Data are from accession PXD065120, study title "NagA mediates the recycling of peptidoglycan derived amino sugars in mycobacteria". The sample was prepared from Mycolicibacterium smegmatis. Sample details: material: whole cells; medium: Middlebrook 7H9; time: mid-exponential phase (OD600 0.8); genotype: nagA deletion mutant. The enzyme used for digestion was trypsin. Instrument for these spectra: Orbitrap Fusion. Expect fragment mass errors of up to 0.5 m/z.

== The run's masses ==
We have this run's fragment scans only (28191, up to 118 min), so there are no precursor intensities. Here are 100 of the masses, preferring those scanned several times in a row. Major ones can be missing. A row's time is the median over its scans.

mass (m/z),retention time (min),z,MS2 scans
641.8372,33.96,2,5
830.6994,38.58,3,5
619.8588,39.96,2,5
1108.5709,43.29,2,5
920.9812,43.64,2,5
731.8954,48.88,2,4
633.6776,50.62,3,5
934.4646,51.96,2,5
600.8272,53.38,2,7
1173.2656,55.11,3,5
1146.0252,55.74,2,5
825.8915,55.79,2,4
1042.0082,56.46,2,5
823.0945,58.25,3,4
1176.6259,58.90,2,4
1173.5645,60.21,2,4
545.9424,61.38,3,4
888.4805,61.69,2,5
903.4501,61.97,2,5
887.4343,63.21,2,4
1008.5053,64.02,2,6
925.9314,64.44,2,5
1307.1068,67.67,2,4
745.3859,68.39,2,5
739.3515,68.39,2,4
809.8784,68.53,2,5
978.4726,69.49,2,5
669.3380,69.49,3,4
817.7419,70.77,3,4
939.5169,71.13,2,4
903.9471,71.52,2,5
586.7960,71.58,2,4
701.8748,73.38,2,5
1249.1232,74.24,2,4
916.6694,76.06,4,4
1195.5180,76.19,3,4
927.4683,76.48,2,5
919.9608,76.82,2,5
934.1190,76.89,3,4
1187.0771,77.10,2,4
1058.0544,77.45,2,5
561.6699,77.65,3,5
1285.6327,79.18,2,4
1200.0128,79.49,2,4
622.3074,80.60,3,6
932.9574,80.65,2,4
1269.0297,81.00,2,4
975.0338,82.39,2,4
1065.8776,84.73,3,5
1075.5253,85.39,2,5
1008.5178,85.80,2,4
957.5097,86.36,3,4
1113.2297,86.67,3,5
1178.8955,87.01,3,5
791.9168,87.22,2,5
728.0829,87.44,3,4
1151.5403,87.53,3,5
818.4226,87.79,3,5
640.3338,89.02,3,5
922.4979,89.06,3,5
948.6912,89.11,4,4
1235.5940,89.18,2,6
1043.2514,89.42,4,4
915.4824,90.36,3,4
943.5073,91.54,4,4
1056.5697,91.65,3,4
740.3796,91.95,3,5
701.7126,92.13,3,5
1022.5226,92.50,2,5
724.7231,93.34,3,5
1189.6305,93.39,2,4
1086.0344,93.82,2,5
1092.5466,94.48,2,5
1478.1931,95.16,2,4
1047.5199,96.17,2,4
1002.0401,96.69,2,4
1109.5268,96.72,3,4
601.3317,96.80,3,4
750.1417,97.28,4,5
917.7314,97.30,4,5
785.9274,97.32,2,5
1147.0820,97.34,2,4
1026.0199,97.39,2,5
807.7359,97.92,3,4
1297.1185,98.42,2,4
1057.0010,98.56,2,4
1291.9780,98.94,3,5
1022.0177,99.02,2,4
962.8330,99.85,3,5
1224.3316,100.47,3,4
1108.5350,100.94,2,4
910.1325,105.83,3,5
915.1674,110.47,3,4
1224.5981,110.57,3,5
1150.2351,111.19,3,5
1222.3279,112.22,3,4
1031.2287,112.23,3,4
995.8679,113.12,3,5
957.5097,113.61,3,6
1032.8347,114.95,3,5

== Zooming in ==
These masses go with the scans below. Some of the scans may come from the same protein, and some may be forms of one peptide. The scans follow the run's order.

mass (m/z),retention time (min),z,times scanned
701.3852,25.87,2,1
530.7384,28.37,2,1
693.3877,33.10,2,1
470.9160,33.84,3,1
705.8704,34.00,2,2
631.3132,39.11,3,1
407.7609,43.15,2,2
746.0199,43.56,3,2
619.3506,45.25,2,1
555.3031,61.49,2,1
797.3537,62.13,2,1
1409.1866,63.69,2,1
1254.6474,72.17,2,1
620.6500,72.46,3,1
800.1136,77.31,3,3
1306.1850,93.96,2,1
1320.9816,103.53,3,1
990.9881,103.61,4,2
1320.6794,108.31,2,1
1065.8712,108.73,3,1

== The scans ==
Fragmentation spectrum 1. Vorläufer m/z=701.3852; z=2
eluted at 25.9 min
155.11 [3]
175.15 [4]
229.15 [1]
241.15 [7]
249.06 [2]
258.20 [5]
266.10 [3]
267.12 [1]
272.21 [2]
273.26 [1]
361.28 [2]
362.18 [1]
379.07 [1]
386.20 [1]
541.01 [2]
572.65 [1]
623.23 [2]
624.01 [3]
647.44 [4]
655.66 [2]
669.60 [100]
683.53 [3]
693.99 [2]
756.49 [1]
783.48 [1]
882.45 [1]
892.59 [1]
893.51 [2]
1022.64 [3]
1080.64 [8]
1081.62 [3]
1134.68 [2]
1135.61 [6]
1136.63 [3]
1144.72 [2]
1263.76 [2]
Best match: TRPTVGAM[Oxidation]AVGVAR
Estimated probability: 0.90
Runners-up: none found
Source protein: Acyl-CoA dehydrogenase (MSMEG_0531, A0QPV4)
Peak assignments: 175.15: y1; 1144.72: y12; 258.20: b2; 683.53: b7; 241.15: b2-NH3

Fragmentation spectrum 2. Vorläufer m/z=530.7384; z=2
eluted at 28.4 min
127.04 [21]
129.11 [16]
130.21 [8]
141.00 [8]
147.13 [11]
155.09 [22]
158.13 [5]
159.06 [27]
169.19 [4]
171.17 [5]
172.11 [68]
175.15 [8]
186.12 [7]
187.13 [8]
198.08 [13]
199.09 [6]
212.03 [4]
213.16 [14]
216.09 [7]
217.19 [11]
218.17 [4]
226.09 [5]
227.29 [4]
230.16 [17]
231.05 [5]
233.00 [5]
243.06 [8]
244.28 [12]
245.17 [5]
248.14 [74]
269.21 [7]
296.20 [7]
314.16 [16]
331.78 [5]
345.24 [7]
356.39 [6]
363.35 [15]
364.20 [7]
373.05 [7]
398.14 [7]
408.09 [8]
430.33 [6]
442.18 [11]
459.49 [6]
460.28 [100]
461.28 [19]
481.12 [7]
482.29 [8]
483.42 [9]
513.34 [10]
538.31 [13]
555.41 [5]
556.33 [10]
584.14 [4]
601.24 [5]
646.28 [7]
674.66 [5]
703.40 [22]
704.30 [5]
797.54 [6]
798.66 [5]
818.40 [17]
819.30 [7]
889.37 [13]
Best match: GNADGWPDTK
Estimated probability: 0.99
Runners-up: none found
Source protein: Beta-ketoadipyl CoA thiolase (MSMEG_5273, A0R2Y1)
Peak assignments: 147.13: y1; 248.14: y2; 363.35: y3; 460.28: y4; 646.28: y5; 703.40: y6; 818.40: y7; 889.37: y8; 172.11: b2; 243.06: b3; 601.24: b6; 129.11: y1-H2O; 230.16: y2-H2O; 345.24: y3-H2O; 442.18: y4-H2O; 155.09: b2-NH3; 226.09: b3-NH3; 398.14: b5-NH3; 584.14: b6-NH3; 159.06: imm(W); 461.28: y4 iso1; 704.30: y6 iso1; 819.30: y7 iso1

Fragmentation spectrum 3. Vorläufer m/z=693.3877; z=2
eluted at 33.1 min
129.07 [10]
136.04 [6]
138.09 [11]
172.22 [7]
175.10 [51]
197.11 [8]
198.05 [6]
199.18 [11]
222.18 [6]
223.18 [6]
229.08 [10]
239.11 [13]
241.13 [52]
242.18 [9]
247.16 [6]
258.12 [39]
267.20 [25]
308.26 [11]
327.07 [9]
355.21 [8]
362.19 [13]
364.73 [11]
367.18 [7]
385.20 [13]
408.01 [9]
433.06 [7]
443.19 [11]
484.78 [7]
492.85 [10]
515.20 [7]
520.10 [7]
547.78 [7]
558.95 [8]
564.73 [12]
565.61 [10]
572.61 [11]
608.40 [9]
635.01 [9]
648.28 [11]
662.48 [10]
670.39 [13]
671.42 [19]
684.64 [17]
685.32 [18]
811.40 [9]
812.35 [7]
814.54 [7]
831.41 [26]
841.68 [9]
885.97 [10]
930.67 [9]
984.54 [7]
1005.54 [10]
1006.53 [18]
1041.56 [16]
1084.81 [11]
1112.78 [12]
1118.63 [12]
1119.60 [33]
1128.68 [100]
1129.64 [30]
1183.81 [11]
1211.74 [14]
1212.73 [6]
Relative to scan 1, the neutral mass is about 16.00 Da lighter. The peaks in common include that scan's b2 and y1. Shifted by that mass: scan 1's y12 to 1128.68.
Best match: TRPTVGAMAVGVAR
Estimated probability: 0.99
Runners-up: none found
Source protein: Acyl-CoA dehydrogenase (MSMEG_0531, A0QPV4)
Peak assignments: 175.10: y1; 831.41: y9; 930.67: y10; 1128.68: y12; 564.73: y12++; 258.12: b2; 355.21: b3; 443.19: b9++; 984.54: b10; 492.85: b10++; 1041.56: b11; 1211.74: b13; 229.08: y2-NH3; 385.20: y4-NH3; 241.13: b2-NH3; 327.07: a3 or y3-H2O; 684.64: prec-H2O++; 1129.64: y12 iso1; 1212.73: b13 iso1

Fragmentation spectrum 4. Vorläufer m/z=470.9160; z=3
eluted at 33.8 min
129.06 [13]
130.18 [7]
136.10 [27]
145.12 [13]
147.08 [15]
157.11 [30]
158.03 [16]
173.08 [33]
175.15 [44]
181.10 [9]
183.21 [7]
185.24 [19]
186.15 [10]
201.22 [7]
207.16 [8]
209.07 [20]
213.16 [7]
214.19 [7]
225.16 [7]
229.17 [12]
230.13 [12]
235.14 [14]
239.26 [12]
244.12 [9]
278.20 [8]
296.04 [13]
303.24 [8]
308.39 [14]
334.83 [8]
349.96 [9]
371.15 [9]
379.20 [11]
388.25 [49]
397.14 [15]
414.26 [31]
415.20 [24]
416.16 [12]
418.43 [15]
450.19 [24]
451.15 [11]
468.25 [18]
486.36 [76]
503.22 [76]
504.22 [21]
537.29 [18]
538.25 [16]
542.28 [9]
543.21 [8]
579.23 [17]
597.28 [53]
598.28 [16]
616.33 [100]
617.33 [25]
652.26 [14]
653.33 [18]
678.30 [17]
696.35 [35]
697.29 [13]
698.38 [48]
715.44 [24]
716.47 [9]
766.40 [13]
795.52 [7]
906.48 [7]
Best match: ASHTAEVVLDNVR
Estimated probability: 0.99
Runners-up: none found
Source protein: Acyl-CoA dehydrogenase (MSMEG_0531, A0QPV4)
Peak assignments: 175.15: y1; 388.25: y3; 503.22: y4; 616.33: y5; 715.44: y6; 397.14: b4; 468.25: b5; 597.28: b6; 696.35: b7; 795.52: b8; 157.11: y1-H2O; 379.20: b4-H2O; 450.19: b5-H2O; 579.23: b6-H2O; 678.30: b7-H2O; 504.22: y4 iso1; 598.28: b6 iso1; 617.33: y5 iso1; 697.29: b7 iso1; 716.47: y6 iso1

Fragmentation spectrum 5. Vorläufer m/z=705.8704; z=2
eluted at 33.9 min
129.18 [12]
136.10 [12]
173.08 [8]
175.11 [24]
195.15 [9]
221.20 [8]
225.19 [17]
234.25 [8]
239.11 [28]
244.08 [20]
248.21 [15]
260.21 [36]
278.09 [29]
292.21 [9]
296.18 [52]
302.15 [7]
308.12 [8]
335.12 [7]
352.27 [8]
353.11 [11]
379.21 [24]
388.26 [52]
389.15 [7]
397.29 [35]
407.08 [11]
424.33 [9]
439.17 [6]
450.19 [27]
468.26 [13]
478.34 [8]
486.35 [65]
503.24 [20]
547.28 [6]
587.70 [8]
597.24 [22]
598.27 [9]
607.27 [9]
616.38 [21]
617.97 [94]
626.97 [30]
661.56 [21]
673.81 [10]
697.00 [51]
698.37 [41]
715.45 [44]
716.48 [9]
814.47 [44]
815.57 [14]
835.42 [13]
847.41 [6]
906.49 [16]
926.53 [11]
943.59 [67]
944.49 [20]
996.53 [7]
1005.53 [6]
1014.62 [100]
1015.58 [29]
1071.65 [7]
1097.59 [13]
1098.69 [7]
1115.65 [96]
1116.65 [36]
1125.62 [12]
Same neutral mass as scan 4, in a different charge state and at about the same time. The peaks in common include scan 4's b4, b5, b6, y1, y3, y4, y5 and y6.
Best match: ASHTAEVVLDNVR
Estimated probability: 0.99
Runners-up: none found
Source protein: Acyl-CoA dehydrogenase (MSMEG_0531, A0QPV4)
Peak assignments: 175.11: y1; 388.26: y3; 503.24: y4; 616.38: y5; 715.45: y6; 814.47: y7; 943.59: y8; 1014.62: y9; 1115.65: y10; 626.97: y11++; 296.18: b3; 397.29: b4; 468.26: b5; 597.24: b6; 926.53: y8-NH3; 996.53: y9-H2O; 1097.59: y10-H2O; 661.56: y12-H2O++; 278.09: b3-H2O; 379.21: b4-H2O; 450.19: b5-H2O; 1005.53: b10-H2O; 697.00: prec-H2O++; 389.15: y3 iso1; 598.27: b6 iso1; 716.48: y6 iso1; 815.57: y7 iso1; 944.49: y8 iso1; 1015.58: y9 iso1; 1116.65: y10 iso1

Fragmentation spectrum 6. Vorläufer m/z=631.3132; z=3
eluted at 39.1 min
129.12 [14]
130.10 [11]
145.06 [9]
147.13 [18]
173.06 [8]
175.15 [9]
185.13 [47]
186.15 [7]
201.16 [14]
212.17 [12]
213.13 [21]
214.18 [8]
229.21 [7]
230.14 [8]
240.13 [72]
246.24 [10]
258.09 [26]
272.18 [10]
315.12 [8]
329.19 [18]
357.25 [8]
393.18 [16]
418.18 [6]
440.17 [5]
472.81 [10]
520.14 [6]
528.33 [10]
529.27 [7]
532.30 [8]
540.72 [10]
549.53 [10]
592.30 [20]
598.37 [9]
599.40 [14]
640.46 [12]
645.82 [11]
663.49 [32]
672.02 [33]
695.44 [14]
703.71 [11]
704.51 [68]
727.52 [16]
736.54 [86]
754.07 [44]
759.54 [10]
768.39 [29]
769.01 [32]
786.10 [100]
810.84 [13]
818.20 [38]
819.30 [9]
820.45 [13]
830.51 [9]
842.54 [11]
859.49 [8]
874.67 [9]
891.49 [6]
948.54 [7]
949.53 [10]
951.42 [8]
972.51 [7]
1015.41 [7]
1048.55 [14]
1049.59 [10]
Best match: GSLVEM[Oxidation]RPDDLAAQM[Oxidation]VK
Estimated probability: 0.99
Runners-up: none found
Source protein: Beta-ketoadipyl CoA thiolase (MSMEG_5273, A0R2Y1)
Peak assignments: 147.13: y1; 246.24: y2; 393.18: y3; 592.30: y5; 663.49: y6; 891.49: y8; 703.71: y12++; 768.39: y13++; 818.20: y14++; 874.67: y15++; 145.06: b2; 258.09: b3; 357.25: b4; 129.12: y1-H2O; 229.21: y2-NH3; 240.13: b3-H2O; 230.14: a3; 329.19: a4

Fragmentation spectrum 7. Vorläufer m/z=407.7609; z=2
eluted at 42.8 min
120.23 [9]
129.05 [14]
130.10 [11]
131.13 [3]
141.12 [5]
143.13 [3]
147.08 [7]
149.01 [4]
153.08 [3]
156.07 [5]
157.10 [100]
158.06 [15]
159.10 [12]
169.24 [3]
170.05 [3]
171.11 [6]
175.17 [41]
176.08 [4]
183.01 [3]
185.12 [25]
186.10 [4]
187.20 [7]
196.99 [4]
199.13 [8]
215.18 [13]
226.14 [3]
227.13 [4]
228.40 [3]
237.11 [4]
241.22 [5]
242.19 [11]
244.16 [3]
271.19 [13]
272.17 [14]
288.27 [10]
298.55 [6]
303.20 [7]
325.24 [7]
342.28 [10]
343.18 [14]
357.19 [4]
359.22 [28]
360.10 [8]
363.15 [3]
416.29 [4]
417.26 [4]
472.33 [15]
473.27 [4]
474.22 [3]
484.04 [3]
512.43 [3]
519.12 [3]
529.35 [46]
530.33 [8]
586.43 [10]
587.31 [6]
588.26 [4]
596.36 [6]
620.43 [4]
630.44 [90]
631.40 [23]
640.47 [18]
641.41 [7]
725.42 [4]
Best match: ALTGLAIR
Estimated probability: 0.99
Runners-up: none found
Source protein: Acyl-CoA dehydrogenase (MSMEG_0531, A0QPV4)
Peak assignments: 175.17: y1; 288.27: y2; 359.22: y3; 472.33: y4; 529.35: y5; 630.44: y6; 185.12: b2; 343.18: b4; 640.47: b7; 271.19: y2-NH3; 342.28: y3-NH3; 725.42: y7-H2O; 325.24: b4-H2O; 157.10: a2; 360.10: y3 iso1; 473.27: y4 iso1; 530.33: y5 iso1; 631.40: y6 iso1; 641.41: b7 iso1

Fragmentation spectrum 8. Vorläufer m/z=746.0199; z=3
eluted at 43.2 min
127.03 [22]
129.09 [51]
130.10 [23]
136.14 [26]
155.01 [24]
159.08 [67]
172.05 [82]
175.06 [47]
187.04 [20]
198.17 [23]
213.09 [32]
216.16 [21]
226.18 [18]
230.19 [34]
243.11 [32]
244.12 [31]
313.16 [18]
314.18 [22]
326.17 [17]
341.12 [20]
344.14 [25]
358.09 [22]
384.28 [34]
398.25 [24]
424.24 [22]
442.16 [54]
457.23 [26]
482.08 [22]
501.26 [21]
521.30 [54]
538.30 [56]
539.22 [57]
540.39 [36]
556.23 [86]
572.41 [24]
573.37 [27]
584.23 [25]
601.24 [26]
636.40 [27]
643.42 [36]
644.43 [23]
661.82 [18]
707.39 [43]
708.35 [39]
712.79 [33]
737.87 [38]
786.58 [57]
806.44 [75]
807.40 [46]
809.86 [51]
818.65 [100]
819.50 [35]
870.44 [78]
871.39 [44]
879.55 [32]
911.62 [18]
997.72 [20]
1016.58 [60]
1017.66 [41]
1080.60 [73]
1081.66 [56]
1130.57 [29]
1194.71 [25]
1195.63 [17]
Against scan 2, this peptide measures about 1175.58 Da heavier. The peaks in common include scan 2's b2, b3 and b6.
Best match: GNADGWPDTKNPLYADAM[Oxidation]KR
Estimated probability: 0.99
Runners-up: none found
Source protein: Beta-ketoadipyl CoA thiolase (MSMEG_5273, A0R2Y1)
Peak assignments: 175.06: y1; 521.30: y4; 636.40: y5; 707.39: y6; 870.44: y7; 1080.60: y9; 1194.71: y10; 661.82: y11++; 712.79: y12++; 818.65: y14++; 911.62: y15++; 997.72: y17++; 172.05: b2; 243.11: b3; 358.09: b4; 601.24: b6; 155.01: b2-NH3; 341.12: b4-NH3; 584.23: b6-NH3; 136.14: imm(Y); 159.08: imm(W); 871.39: y7 iso1; 1081.66: y9 iso1; 1195.63: y10 iso1

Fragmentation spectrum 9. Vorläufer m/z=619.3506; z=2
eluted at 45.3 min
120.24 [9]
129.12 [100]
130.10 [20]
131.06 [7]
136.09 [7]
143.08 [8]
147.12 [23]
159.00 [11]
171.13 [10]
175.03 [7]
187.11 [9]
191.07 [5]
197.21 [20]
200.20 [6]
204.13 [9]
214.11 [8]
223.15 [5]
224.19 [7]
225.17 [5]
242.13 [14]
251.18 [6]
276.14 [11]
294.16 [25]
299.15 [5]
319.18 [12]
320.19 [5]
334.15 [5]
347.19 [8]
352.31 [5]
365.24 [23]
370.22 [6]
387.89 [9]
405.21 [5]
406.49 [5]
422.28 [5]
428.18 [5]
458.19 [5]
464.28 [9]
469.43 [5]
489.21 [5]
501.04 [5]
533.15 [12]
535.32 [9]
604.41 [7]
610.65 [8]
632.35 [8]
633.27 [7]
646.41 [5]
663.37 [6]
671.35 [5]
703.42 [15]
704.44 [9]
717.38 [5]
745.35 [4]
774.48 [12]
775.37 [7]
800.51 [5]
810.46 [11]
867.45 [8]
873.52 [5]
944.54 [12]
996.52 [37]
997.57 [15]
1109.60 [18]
Best match: KIGEFQAVAFK
Estimated probability: 0.99
Runners-up: none found
Source protein: Acyl-CoA dehydrogenase (MSMEG_0531, A0QPV4)
Peak assignments: 147.12: y1; 294.16: y2; 365.24: y3; 464.28: y4; 535.32: y5; 663.37: y6; 810.46: y7; 996.52: y9; 1109.60: y10; 242.13: b2; 299.15: b3; 428.18: b4; 703.42: b6; 774.48: b7; 387.89: b7++; 873.52: b8; 944.54: b9; 129.12: y1-H2O; 276.14: y2-H2O; 347.19: y3-H2O; 646.41: y6-NH3; 224.19: b2-H2O; 214.11: a2; 120.24: imm(F); 704.44: b6 iso1; 775.37: b7 iso1; 997.57: y9 iso1

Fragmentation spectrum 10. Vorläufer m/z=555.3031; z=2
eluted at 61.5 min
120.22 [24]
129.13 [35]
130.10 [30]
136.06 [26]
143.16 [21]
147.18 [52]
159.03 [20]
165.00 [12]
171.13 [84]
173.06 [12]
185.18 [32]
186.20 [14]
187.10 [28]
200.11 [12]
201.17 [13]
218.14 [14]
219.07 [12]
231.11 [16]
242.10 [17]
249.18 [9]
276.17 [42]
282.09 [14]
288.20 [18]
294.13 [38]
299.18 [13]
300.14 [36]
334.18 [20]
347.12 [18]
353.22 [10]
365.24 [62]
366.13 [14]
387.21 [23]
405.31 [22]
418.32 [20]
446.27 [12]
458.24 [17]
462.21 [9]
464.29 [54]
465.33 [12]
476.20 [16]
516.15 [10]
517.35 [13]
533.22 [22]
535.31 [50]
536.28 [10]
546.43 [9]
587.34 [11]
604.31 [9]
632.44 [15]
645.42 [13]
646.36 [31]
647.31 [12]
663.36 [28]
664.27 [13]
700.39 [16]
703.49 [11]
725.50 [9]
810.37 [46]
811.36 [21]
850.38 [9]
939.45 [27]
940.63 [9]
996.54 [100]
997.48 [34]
Compared with scan 9, this peptide measures about 128.10 Da lighter. The peaks in common include scan 9's y1, y2, y3, y4, y5, y6, y7 and y9. Shifted by that mass: that scan's b3 to 171.13 (b2 here), b4 to 300.14 (b3 here), b7 to 646.36 (b6 here).
Best match: IGEFQAVAFK
Estimated probability: 0.99
Runners-up: none found
Source protein: Acyl-CoA dehydrogenase (MSMEG_0531, A0QPV4)
Peak assignments: 147.18: y1; 294.13: y2; 365.24: y3; 464.29: y4; 535.31: y5; 663.36: y6; 810.37: y7; 939.45: y8; 996.54: y9; 171.13: b2; 300.14: b3; 646.36: b6; 129.13: y1-H2O; 276.17: y2-H2O; 347.12: y3-H2O; 446.27: y4-H2O; 282.09: b3-H2O; 143.16: a2; 546.43: prec-H2O++; 120.22: imm(F); 366.13: y3 iso1; 465.33: y4 iso1; 536.28: y5 iso1; 647.31: b6 iso1; 664.27: y6 iso1; 811.36: y7 iso1; 940.63: y8 iso1; 997.48: y9 iso1

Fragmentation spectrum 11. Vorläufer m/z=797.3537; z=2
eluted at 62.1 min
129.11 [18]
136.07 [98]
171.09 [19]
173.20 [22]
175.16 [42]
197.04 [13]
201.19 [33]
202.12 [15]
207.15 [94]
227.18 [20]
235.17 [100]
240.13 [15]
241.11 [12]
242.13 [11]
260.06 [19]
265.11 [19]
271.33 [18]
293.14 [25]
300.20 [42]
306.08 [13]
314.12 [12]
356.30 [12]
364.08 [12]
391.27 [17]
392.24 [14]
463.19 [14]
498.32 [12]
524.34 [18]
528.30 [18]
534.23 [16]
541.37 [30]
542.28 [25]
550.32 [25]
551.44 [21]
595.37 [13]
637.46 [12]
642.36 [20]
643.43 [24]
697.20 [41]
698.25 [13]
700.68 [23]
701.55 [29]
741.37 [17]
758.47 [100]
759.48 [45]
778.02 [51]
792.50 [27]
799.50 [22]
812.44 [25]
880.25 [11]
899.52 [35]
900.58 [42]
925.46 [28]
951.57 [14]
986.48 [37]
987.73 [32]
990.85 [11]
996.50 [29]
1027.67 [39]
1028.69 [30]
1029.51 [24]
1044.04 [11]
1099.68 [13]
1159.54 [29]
Best match: AAYEYALDYAC[Carbamidomethyl]QR
Estimated probability: 0.90
Runners-up: none found
Source protein: Acyl-CoA dehydrogenase (MSMEG_0531, A0QPV4)
Peak assignments: 175.16: y1; 463.19: y3; 534.23: y4; 697.20: y5; 812.44: y6; 925.46: y7; 996.50: y8; 1159.54: y9; 306.08: b3; 136.07: imm(Y); 698.25: y5 iso1

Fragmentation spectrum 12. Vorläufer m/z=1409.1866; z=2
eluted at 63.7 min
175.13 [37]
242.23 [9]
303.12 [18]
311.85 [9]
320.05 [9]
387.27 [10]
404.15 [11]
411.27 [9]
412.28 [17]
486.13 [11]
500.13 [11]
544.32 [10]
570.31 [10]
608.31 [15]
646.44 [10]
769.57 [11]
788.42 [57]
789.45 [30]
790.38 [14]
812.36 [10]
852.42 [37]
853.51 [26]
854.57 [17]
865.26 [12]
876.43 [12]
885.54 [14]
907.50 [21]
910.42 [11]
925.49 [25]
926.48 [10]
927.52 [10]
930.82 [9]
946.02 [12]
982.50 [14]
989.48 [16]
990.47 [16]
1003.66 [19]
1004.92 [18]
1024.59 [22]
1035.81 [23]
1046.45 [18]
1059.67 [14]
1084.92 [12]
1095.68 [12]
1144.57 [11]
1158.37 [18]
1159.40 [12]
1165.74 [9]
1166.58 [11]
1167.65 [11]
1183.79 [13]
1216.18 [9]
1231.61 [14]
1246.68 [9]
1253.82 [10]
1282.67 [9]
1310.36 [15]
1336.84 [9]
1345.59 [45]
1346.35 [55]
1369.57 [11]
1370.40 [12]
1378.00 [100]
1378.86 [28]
Best match: ALGM[Oxidation]DEDKLNVSGGAIALGHPFGM[Oxidation]TGAR
Estimated probability: 0.90
Runners-up: none found
Source protein: Beta-ketoadipyl CoA thiolase (MSMEG_5273, A0R2Y1)
Peak assignments: 175.13: y1; 303.12: y3; 404.15: y4; 608.31: y6; 852.42: y8; 1046.45: y10; 1035.81: y21++; 242.23: b3; 876.43: b8; 486.13: b5-H2O; 989.48: y9 or b9

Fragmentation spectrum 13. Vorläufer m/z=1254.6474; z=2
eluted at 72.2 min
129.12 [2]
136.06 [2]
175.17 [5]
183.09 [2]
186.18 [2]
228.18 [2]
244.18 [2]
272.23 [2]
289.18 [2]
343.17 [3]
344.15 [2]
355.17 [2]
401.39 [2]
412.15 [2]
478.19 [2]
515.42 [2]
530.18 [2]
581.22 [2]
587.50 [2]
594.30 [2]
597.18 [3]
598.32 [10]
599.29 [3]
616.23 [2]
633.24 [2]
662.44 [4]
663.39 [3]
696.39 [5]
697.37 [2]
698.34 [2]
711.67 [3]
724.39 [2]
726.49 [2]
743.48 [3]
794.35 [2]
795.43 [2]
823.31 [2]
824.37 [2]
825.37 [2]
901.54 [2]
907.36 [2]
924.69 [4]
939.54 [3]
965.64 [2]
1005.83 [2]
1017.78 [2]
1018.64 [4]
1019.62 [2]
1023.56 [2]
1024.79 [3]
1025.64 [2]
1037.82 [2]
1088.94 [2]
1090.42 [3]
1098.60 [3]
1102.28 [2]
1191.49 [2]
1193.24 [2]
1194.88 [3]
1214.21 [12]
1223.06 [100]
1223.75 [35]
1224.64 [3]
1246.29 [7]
Relative to scan 4, the neutral mass is about 1097.55 Da heavier. Shared peaks include scan 4's b6, b7 and y1.
Best match: ASHTAEVVLDNVRLPEDM[Oxidation]ILGGR
Estimated probability: 0.90
Runners-up: none found
Source protein: Acyl-CoA dehydrogenase (MSMEG_0531, A0QPV4)
Peak assignments: 175.17: y1; 662.44: y6; 743.48: y13++; 597.18: b6; 696.39: b7; 1023.56: b10; 272.23: y3-NH3; 697.37: b7 iso1

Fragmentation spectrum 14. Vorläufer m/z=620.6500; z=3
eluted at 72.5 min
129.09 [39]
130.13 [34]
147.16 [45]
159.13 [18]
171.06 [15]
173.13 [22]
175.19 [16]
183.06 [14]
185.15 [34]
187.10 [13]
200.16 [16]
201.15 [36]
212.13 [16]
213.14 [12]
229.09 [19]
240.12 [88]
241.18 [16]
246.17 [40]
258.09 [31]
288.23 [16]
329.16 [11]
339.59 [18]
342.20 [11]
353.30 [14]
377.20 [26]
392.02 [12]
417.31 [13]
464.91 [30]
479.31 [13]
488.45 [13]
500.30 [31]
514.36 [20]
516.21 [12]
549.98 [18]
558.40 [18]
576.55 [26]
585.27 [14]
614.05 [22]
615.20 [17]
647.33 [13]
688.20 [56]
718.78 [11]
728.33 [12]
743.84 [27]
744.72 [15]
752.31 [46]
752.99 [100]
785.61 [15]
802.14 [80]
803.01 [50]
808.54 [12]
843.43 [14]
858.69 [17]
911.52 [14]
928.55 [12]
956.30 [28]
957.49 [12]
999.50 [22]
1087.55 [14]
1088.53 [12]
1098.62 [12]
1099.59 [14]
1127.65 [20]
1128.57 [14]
Against scan 6, the neutral mass is about 31.99 Da lighter. Shared peaks include scan 6's b3, y1 and y2. Moved by the same mass, divided by the ion's charge: scan 6's y12++ to 688.20, y13++ to 752.31, y14++ to 802.14, y15++ to 858.69.
Best match: GSLVEMRPDDLAAQMVK
Estimated probability: 0.99
Runners-up: none found
Source protein: Beta-ketoadipyl CoA thiolase (MSMEG_5273, A0R2Y1)
Peak assignments: 147.16: y1; 246.17: y2; 377.20: y3; 576.55: y5; 647.33: y6; 1087.55: y10; 688.20: y12++; 752.31: y13++; 802.14: y14++; 858.69: y15++; 258.09: b3; 129.09: y1-H2O; 229.09: y2-NH3; 558.40: y5-H2O; 240.12: b3-H2O; 1088.53: y10 iso1

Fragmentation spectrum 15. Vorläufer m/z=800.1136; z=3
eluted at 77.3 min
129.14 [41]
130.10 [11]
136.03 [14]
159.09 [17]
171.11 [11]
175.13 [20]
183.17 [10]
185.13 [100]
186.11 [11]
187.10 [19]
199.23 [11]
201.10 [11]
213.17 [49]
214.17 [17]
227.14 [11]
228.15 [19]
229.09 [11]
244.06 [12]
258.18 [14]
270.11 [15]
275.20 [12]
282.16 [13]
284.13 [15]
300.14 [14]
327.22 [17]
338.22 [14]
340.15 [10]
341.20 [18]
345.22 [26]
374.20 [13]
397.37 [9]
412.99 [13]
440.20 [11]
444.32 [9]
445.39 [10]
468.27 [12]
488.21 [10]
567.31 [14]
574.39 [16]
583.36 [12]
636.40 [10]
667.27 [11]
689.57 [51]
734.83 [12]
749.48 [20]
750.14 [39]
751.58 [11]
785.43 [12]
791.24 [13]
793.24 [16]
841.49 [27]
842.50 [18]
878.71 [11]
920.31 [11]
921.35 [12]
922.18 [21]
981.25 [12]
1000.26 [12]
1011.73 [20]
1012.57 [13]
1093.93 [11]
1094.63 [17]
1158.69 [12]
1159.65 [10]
Best match: IVSTGVSGLSPEIM[Oxidation]GLGPIEAVKK
Estimated probability: 0.99
Runners-up: none found
Source protein: Beta-ketoadipyl CoA thiolase (MSMEG_5273, A0R2Y1)
Peak assignments: 275.20: y2; 374.20: y3; 445.39: y4; 574.39: y5; 841.49: y8; 1011.73: y10; 1158.69: y11; 636.40: y12++; 749.48: y14++; 793.24: y15++; 1093.93: y22++; 213.17: b2; 300.14: b3; 129.14: y1-H2O; 258.18: y2-NH3; 282.16: b3-H2O; 185.13: a2; 842.50: y8 iso1; 1012.57: y10 iso1; 1159.65: y11 iso1

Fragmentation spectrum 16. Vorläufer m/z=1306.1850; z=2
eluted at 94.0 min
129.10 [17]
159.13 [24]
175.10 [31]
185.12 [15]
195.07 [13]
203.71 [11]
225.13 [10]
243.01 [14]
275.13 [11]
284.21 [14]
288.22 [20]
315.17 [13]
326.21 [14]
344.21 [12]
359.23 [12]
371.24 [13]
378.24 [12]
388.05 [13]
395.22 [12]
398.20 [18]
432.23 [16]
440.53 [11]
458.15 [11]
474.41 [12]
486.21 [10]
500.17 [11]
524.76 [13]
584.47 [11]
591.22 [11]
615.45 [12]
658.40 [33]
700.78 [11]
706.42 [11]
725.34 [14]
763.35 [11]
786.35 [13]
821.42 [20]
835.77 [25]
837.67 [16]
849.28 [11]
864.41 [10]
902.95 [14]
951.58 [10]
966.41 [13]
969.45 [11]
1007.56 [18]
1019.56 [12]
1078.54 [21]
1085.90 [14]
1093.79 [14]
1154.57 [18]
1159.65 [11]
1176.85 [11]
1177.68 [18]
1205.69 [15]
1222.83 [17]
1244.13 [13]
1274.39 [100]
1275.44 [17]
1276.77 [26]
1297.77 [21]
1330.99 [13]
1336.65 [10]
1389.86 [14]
Best match: TWATNGGIANVHIVVASVYPELGSR
Estimated probability: 0.99
Runners-up: none found
Source protein: Acyl-CoA dehydrogenase (MSMEG_0531, A0QPV4)
Peak assignments: 175.10: y1; 658.40: y6; 821.42: y7; 1007.56: y9; 1078.54: y10; 1177.68: y11; 1276.77: y12; 1389.86: y13; 1019.56: y20++; 288.22: b2; 359.23: b3; 1159.65: y11-H2O; 969.45: b10-NH3; 1205.69: b12-NH3; 432.23: y4 or a4; 159.13: imm(W)

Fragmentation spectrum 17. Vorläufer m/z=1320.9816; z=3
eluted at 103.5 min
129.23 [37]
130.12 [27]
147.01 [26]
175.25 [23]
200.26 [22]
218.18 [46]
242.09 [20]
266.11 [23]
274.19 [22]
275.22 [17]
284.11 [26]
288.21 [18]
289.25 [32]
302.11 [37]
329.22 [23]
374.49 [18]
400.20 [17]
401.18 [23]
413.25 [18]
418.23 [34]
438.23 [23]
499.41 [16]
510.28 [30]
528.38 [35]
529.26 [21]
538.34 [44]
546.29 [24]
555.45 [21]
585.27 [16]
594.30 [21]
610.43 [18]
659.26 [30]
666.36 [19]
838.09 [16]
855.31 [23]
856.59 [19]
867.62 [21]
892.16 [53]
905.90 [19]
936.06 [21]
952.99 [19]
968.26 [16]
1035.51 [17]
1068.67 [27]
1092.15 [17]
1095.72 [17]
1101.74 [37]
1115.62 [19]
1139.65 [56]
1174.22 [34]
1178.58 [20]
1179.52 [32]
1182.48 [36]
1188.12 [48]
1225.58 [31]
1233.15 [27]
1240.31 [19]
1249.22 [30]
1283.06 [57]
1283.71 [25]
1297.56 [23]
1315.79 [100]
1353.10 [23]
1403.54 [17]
Best match: DWVHQFAAEVVRPAAAEWDEREETPWPVIQEAAK
Estimated probability: 0.90
Runners-up: none found
Source protein: Acyl-CoA dehydrogenase (MSMEG_0531, A0QPV4)
Peak assignments: 147.01: y1; 218.18: y2; 289.25: y3; 418.23: y4; 546.29: y5; 659.26: y6; 855.31: y8; 892.16: y15++; 1283.06: y33+++; 302.11: b2; 401.18: b3; 538.34: b4; 666.36: b5; 1297.56: b22++; 1068.67: b27+++; 1101.74: b28+++; 1139.65: b29+++; 129.23: y1-H2O; 400.20: y4-H2O; 284.11: b2-H2O

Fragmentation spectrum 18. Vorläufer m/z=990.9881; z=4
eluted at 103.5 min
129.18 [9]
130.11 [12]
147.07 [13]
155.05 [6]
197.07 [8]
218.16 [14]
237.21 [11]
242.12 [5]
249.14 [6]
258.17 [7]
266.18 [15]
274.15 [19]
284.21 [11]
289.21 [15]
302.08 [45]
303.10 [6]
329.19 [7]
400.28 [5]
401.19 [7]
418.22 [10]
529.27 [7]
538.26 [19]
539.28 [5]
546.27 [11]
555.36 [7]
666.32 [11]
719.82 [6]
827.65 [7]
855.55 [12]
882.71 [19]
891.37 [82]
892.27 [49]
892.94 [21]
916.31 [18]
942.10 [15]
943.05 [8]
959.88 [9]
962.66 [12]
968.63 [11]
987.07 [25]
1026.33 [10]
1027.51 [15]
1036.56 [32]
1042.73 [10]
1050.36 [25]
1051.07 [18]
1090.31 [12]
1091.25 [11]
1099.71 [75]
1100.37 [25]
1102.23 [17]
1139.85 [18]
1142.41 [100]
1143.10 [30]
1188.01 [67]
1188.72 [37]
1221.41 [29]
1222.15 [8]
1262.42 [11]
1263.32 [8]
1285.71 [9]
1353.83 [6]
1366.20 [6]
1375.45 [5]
Same neutral mass as scan 17, at another charge and at about the same time. Recurring here: that scan's b4, b5, y1, y2, y3, y4, y5 and y8.
Best match: DWVHQFAAEVVRPAAAEWDEREETPWPVIQEAAK
Estimated probability: 0.99
Runners-up: none found
Source protein: Acyl-CoA dehydrogenase (MSMEG_0531, A0QPV4)
Peak assignments: 147.07: y1; 218.16: y2; 289.21: y3; 418.22: y4; 546.27: y5; 855.55: y8; 827.65: y14++; 1042.73: y17++; 1142.41: y19++; 1262.42: y22++; 959.88: y25+++; 1050.36: y28+++; 1099.71: y29+++; 1188.01: y31+++; 302.08: b2; 538.26: b4; 666.32: b5; 719.82: b12++; 1090.31: b19++; 942.10: b24+++; 1036.56: b26+++; 129.18: y1-H2O; 130.11: y1-NH3; 400.28: y4-H2O; 529.27: y5-NH3; 284.21: b2-H2O; 274.15: a2; 539.28: b4 iso1

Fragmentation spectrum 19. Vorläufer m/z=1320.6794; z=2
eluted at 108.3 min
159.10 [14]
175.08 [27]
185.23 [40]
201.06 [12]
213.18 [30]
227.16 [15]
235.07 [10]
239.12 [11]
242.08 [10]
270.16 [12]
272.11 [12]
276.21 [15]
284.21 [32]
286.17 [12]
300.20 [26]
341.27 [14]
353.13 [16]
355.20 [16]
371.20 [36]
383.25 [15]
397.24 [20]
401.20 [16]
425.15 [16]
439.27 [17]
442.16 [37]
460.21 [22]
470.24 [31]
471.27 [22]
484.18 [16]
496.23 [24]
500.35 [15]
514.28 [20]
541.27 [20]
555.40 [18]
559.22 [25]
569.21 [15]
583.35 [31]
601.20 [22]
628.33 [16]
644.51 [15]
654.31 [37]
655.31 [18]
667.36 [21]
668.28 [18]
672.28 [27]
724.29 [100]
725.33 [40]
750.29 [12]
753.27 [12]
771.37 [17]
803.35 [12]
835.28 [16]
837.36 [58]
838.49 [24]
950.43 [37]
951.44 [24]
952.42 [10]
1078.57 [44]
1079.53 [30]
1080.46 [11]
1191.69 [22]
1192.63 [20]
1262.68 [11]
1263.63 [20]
Best match: LVASETAVYVTDEAIQILGGNGYTR
Estimated probability: 0.99
Runners-up: none found
Source protein: Acyl-CoA dehydrogenase (MSMEG_0531, A0QPV4)
Peak assignments: 175.08: y1; 276.21: y2; 439.27: y3; 496.23: y4; 667.36: y6; 724.29: y7; 837.36: y8; 950.43: y9; 1078.57: y10; 1191.69: y11; 1262.68: y12; 213.18: b2; 284.21: b3; 371.20: b4; 500.35: b5; 601.20: b6; 672.28: b7; 771.37: b8; 353.13: b4-H2O; 583.35: b6-H2O; 654.31: b7-H2O; 185.23: a2; 655.31: b7-H2O iso1; 725.33: y7 iso1; 838.49: y8 iso1; 951.44: y9 iso1; 1079.53: y10 iso1; 1192.63: y11 iso1

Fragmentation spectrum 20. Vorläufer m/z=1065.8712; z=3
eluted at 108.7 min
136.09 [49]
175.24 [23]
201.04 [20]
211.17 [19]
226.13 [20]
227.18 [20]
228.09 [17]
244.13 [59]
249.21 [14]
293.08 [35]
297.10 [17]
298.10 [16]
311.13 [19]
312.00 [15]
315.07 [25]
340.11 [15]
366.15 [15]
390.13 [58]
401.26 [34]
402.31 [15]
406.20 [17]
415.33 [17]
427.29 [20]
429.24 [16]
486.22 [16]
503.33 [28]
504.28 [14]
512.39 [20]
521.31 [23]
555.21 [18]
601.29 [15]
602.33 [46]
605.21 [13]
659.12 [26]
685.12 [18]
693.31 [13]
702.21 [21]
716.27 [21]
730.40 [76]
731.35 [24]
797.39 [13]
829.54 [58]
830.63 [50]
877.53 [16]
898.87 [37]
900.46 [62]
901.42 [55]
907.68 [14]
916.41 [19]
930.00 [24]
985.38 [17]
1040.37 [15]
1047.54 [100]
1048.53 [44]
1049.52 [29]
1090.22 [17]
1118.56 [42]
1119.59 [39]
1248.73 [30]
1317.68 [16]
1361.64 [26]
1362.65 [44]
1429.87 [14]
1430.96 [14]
Best match: ALANANM[Oxidation]TIGDIDLYEINEAFAVQVLGSAR
Estimated probability: 0.90
Runners-up: none found
Source protein: Beta-ketoadipyl CoA thiolase (MSMEG_5273, A0R2Y1)
Peak assignments: 390.13: y4; 503.33: y5; 602.33: y6; 730.40: y7; 829.54: y8; 415.33: y8++; 900.46: y9; 1047.54: y10; 1118.56: y11; 1361.64: y13; 555.21: b6; 702.21: b7; 916.41: b9; 601.29: b12++; 315.07: y3-H2O; 486.22: y5-NH3; 136.09: imm(Y); 731.35: y7 iso1; 1048.53: y10 iso1

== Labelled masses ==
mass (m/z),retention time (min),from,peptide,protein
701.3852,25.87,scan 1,TRPTVGAM[Oxidation]AVGVAR,Acyl-CoA dehydrogenase (A0QPV4)
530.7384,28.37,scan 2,GNADGWPDTK,Beta-ketoadipyl CoA thiolase (A0R2Y1)
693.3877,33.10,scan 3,TRPTVGAMAVGVAR,Acyl-CoA dehydrogenase (A0QPV4)
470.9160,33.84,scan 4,ASHTAEVVLDNVR,Acyl-CoA dehydrogenase (A0QPV4)
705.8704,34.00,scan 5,ASHTAEVVLDNVR,Acyl-CoA dehydrogenase (A0QPV4)
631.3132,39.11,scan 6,GSLVEM[Oxidation]RPDDLAAQM[Oxidation]VK,Beta-ketoadipyl CoA thiolase (A0R2Y1)
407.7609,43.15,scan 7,ALTGLAIR,Acyl-CoA dehydrogenase (A0QPV4)
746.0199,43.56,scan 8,GNADGWPDTKNPLYADAM[Oxidation]KR,Beta-ketoadipyl CoA thiolase (A0R2Y1)
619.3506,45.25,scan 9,KIGEFQAVAFK,Acyl-CoA dehydrogenase (A0QPV4)
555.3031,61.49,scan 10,IGEFQAVAFK,Acyl-CoA dehydrogenase (A0QPV4)
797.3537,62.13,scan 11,AAYEYALDYAC[Carbamidomethyl]QR,Acyl-CoA dehydrogenase (A0QPV4)
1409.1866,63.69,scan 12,ALGM[Oxidation]DEDKLNVSGGAIALGHPFGM[Oxidation]TGAR,Beta-ketoadipyl CoA thiolase (A0R2Y1)
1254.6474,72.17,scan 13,ASHTAEVVLDNVRLPEDM[Oxidation]ILGGR,Acyl-CoA dehydrogenase (A0QPV4)
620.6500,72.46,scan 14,GSLVEMRPDDLAAQMVK,Beta-ketoadipyl CoA thiolase (A0R2Y1)
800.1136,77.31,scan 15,IVSTGVSGLSPEIM[Oxidation]GLGPIEAVKK,Beta-ketoadipyl CoA thiolase (A0R2Y1)
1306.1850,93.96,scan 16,TWATNGGIANVHIVVASVYPELGSR,Acyl-CoA dehydrogenase (A0QPV4)
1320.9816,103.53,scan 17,DWVHQFAAEVVRPAAAEWDEREETPWPVIQEAAK,Acyl-CoA dehydrogenase (A0QPV4)
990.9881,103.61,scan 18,DWVHQFAAEVVRPAAAEWDEREETPWPVIQEAAK,Acyl-CoA dehydrogenase (A0QPV4)
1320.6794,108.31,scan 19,LVASETAVYVTDEAIQILGGNGYTR,Acyl-CoA dehydrogenase (A0QPV4)
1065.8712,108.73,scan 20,ALANANM[Oxidation]TIGDIDLYEINEAFAVQVLGSAR,Beta-ketoadipyl CoA thiolase (A0R2Y1)

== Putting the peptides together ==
- Scans 1, 3, 4, 5, 7, 9, 10, 11, 13, 16, 17, 18 and 19: 10 peptides of Acyl-CoA dehydrogenase (MSMEG_0531, A0QPV4). These scans cover residues 16-49, 160-184, 211-233, 261-287, 293-303, 341-365 and 396-403 of its 403 residues.
- Scans 2, 6, 8, 12, 14, 15 and 20: 6 peptides of Beta-ketoadipyl CoA thiolase (MSMEG_5273, A0R2Y1). These scans cover residues 20-36, 126-145 and 287-368 of its 405 residues.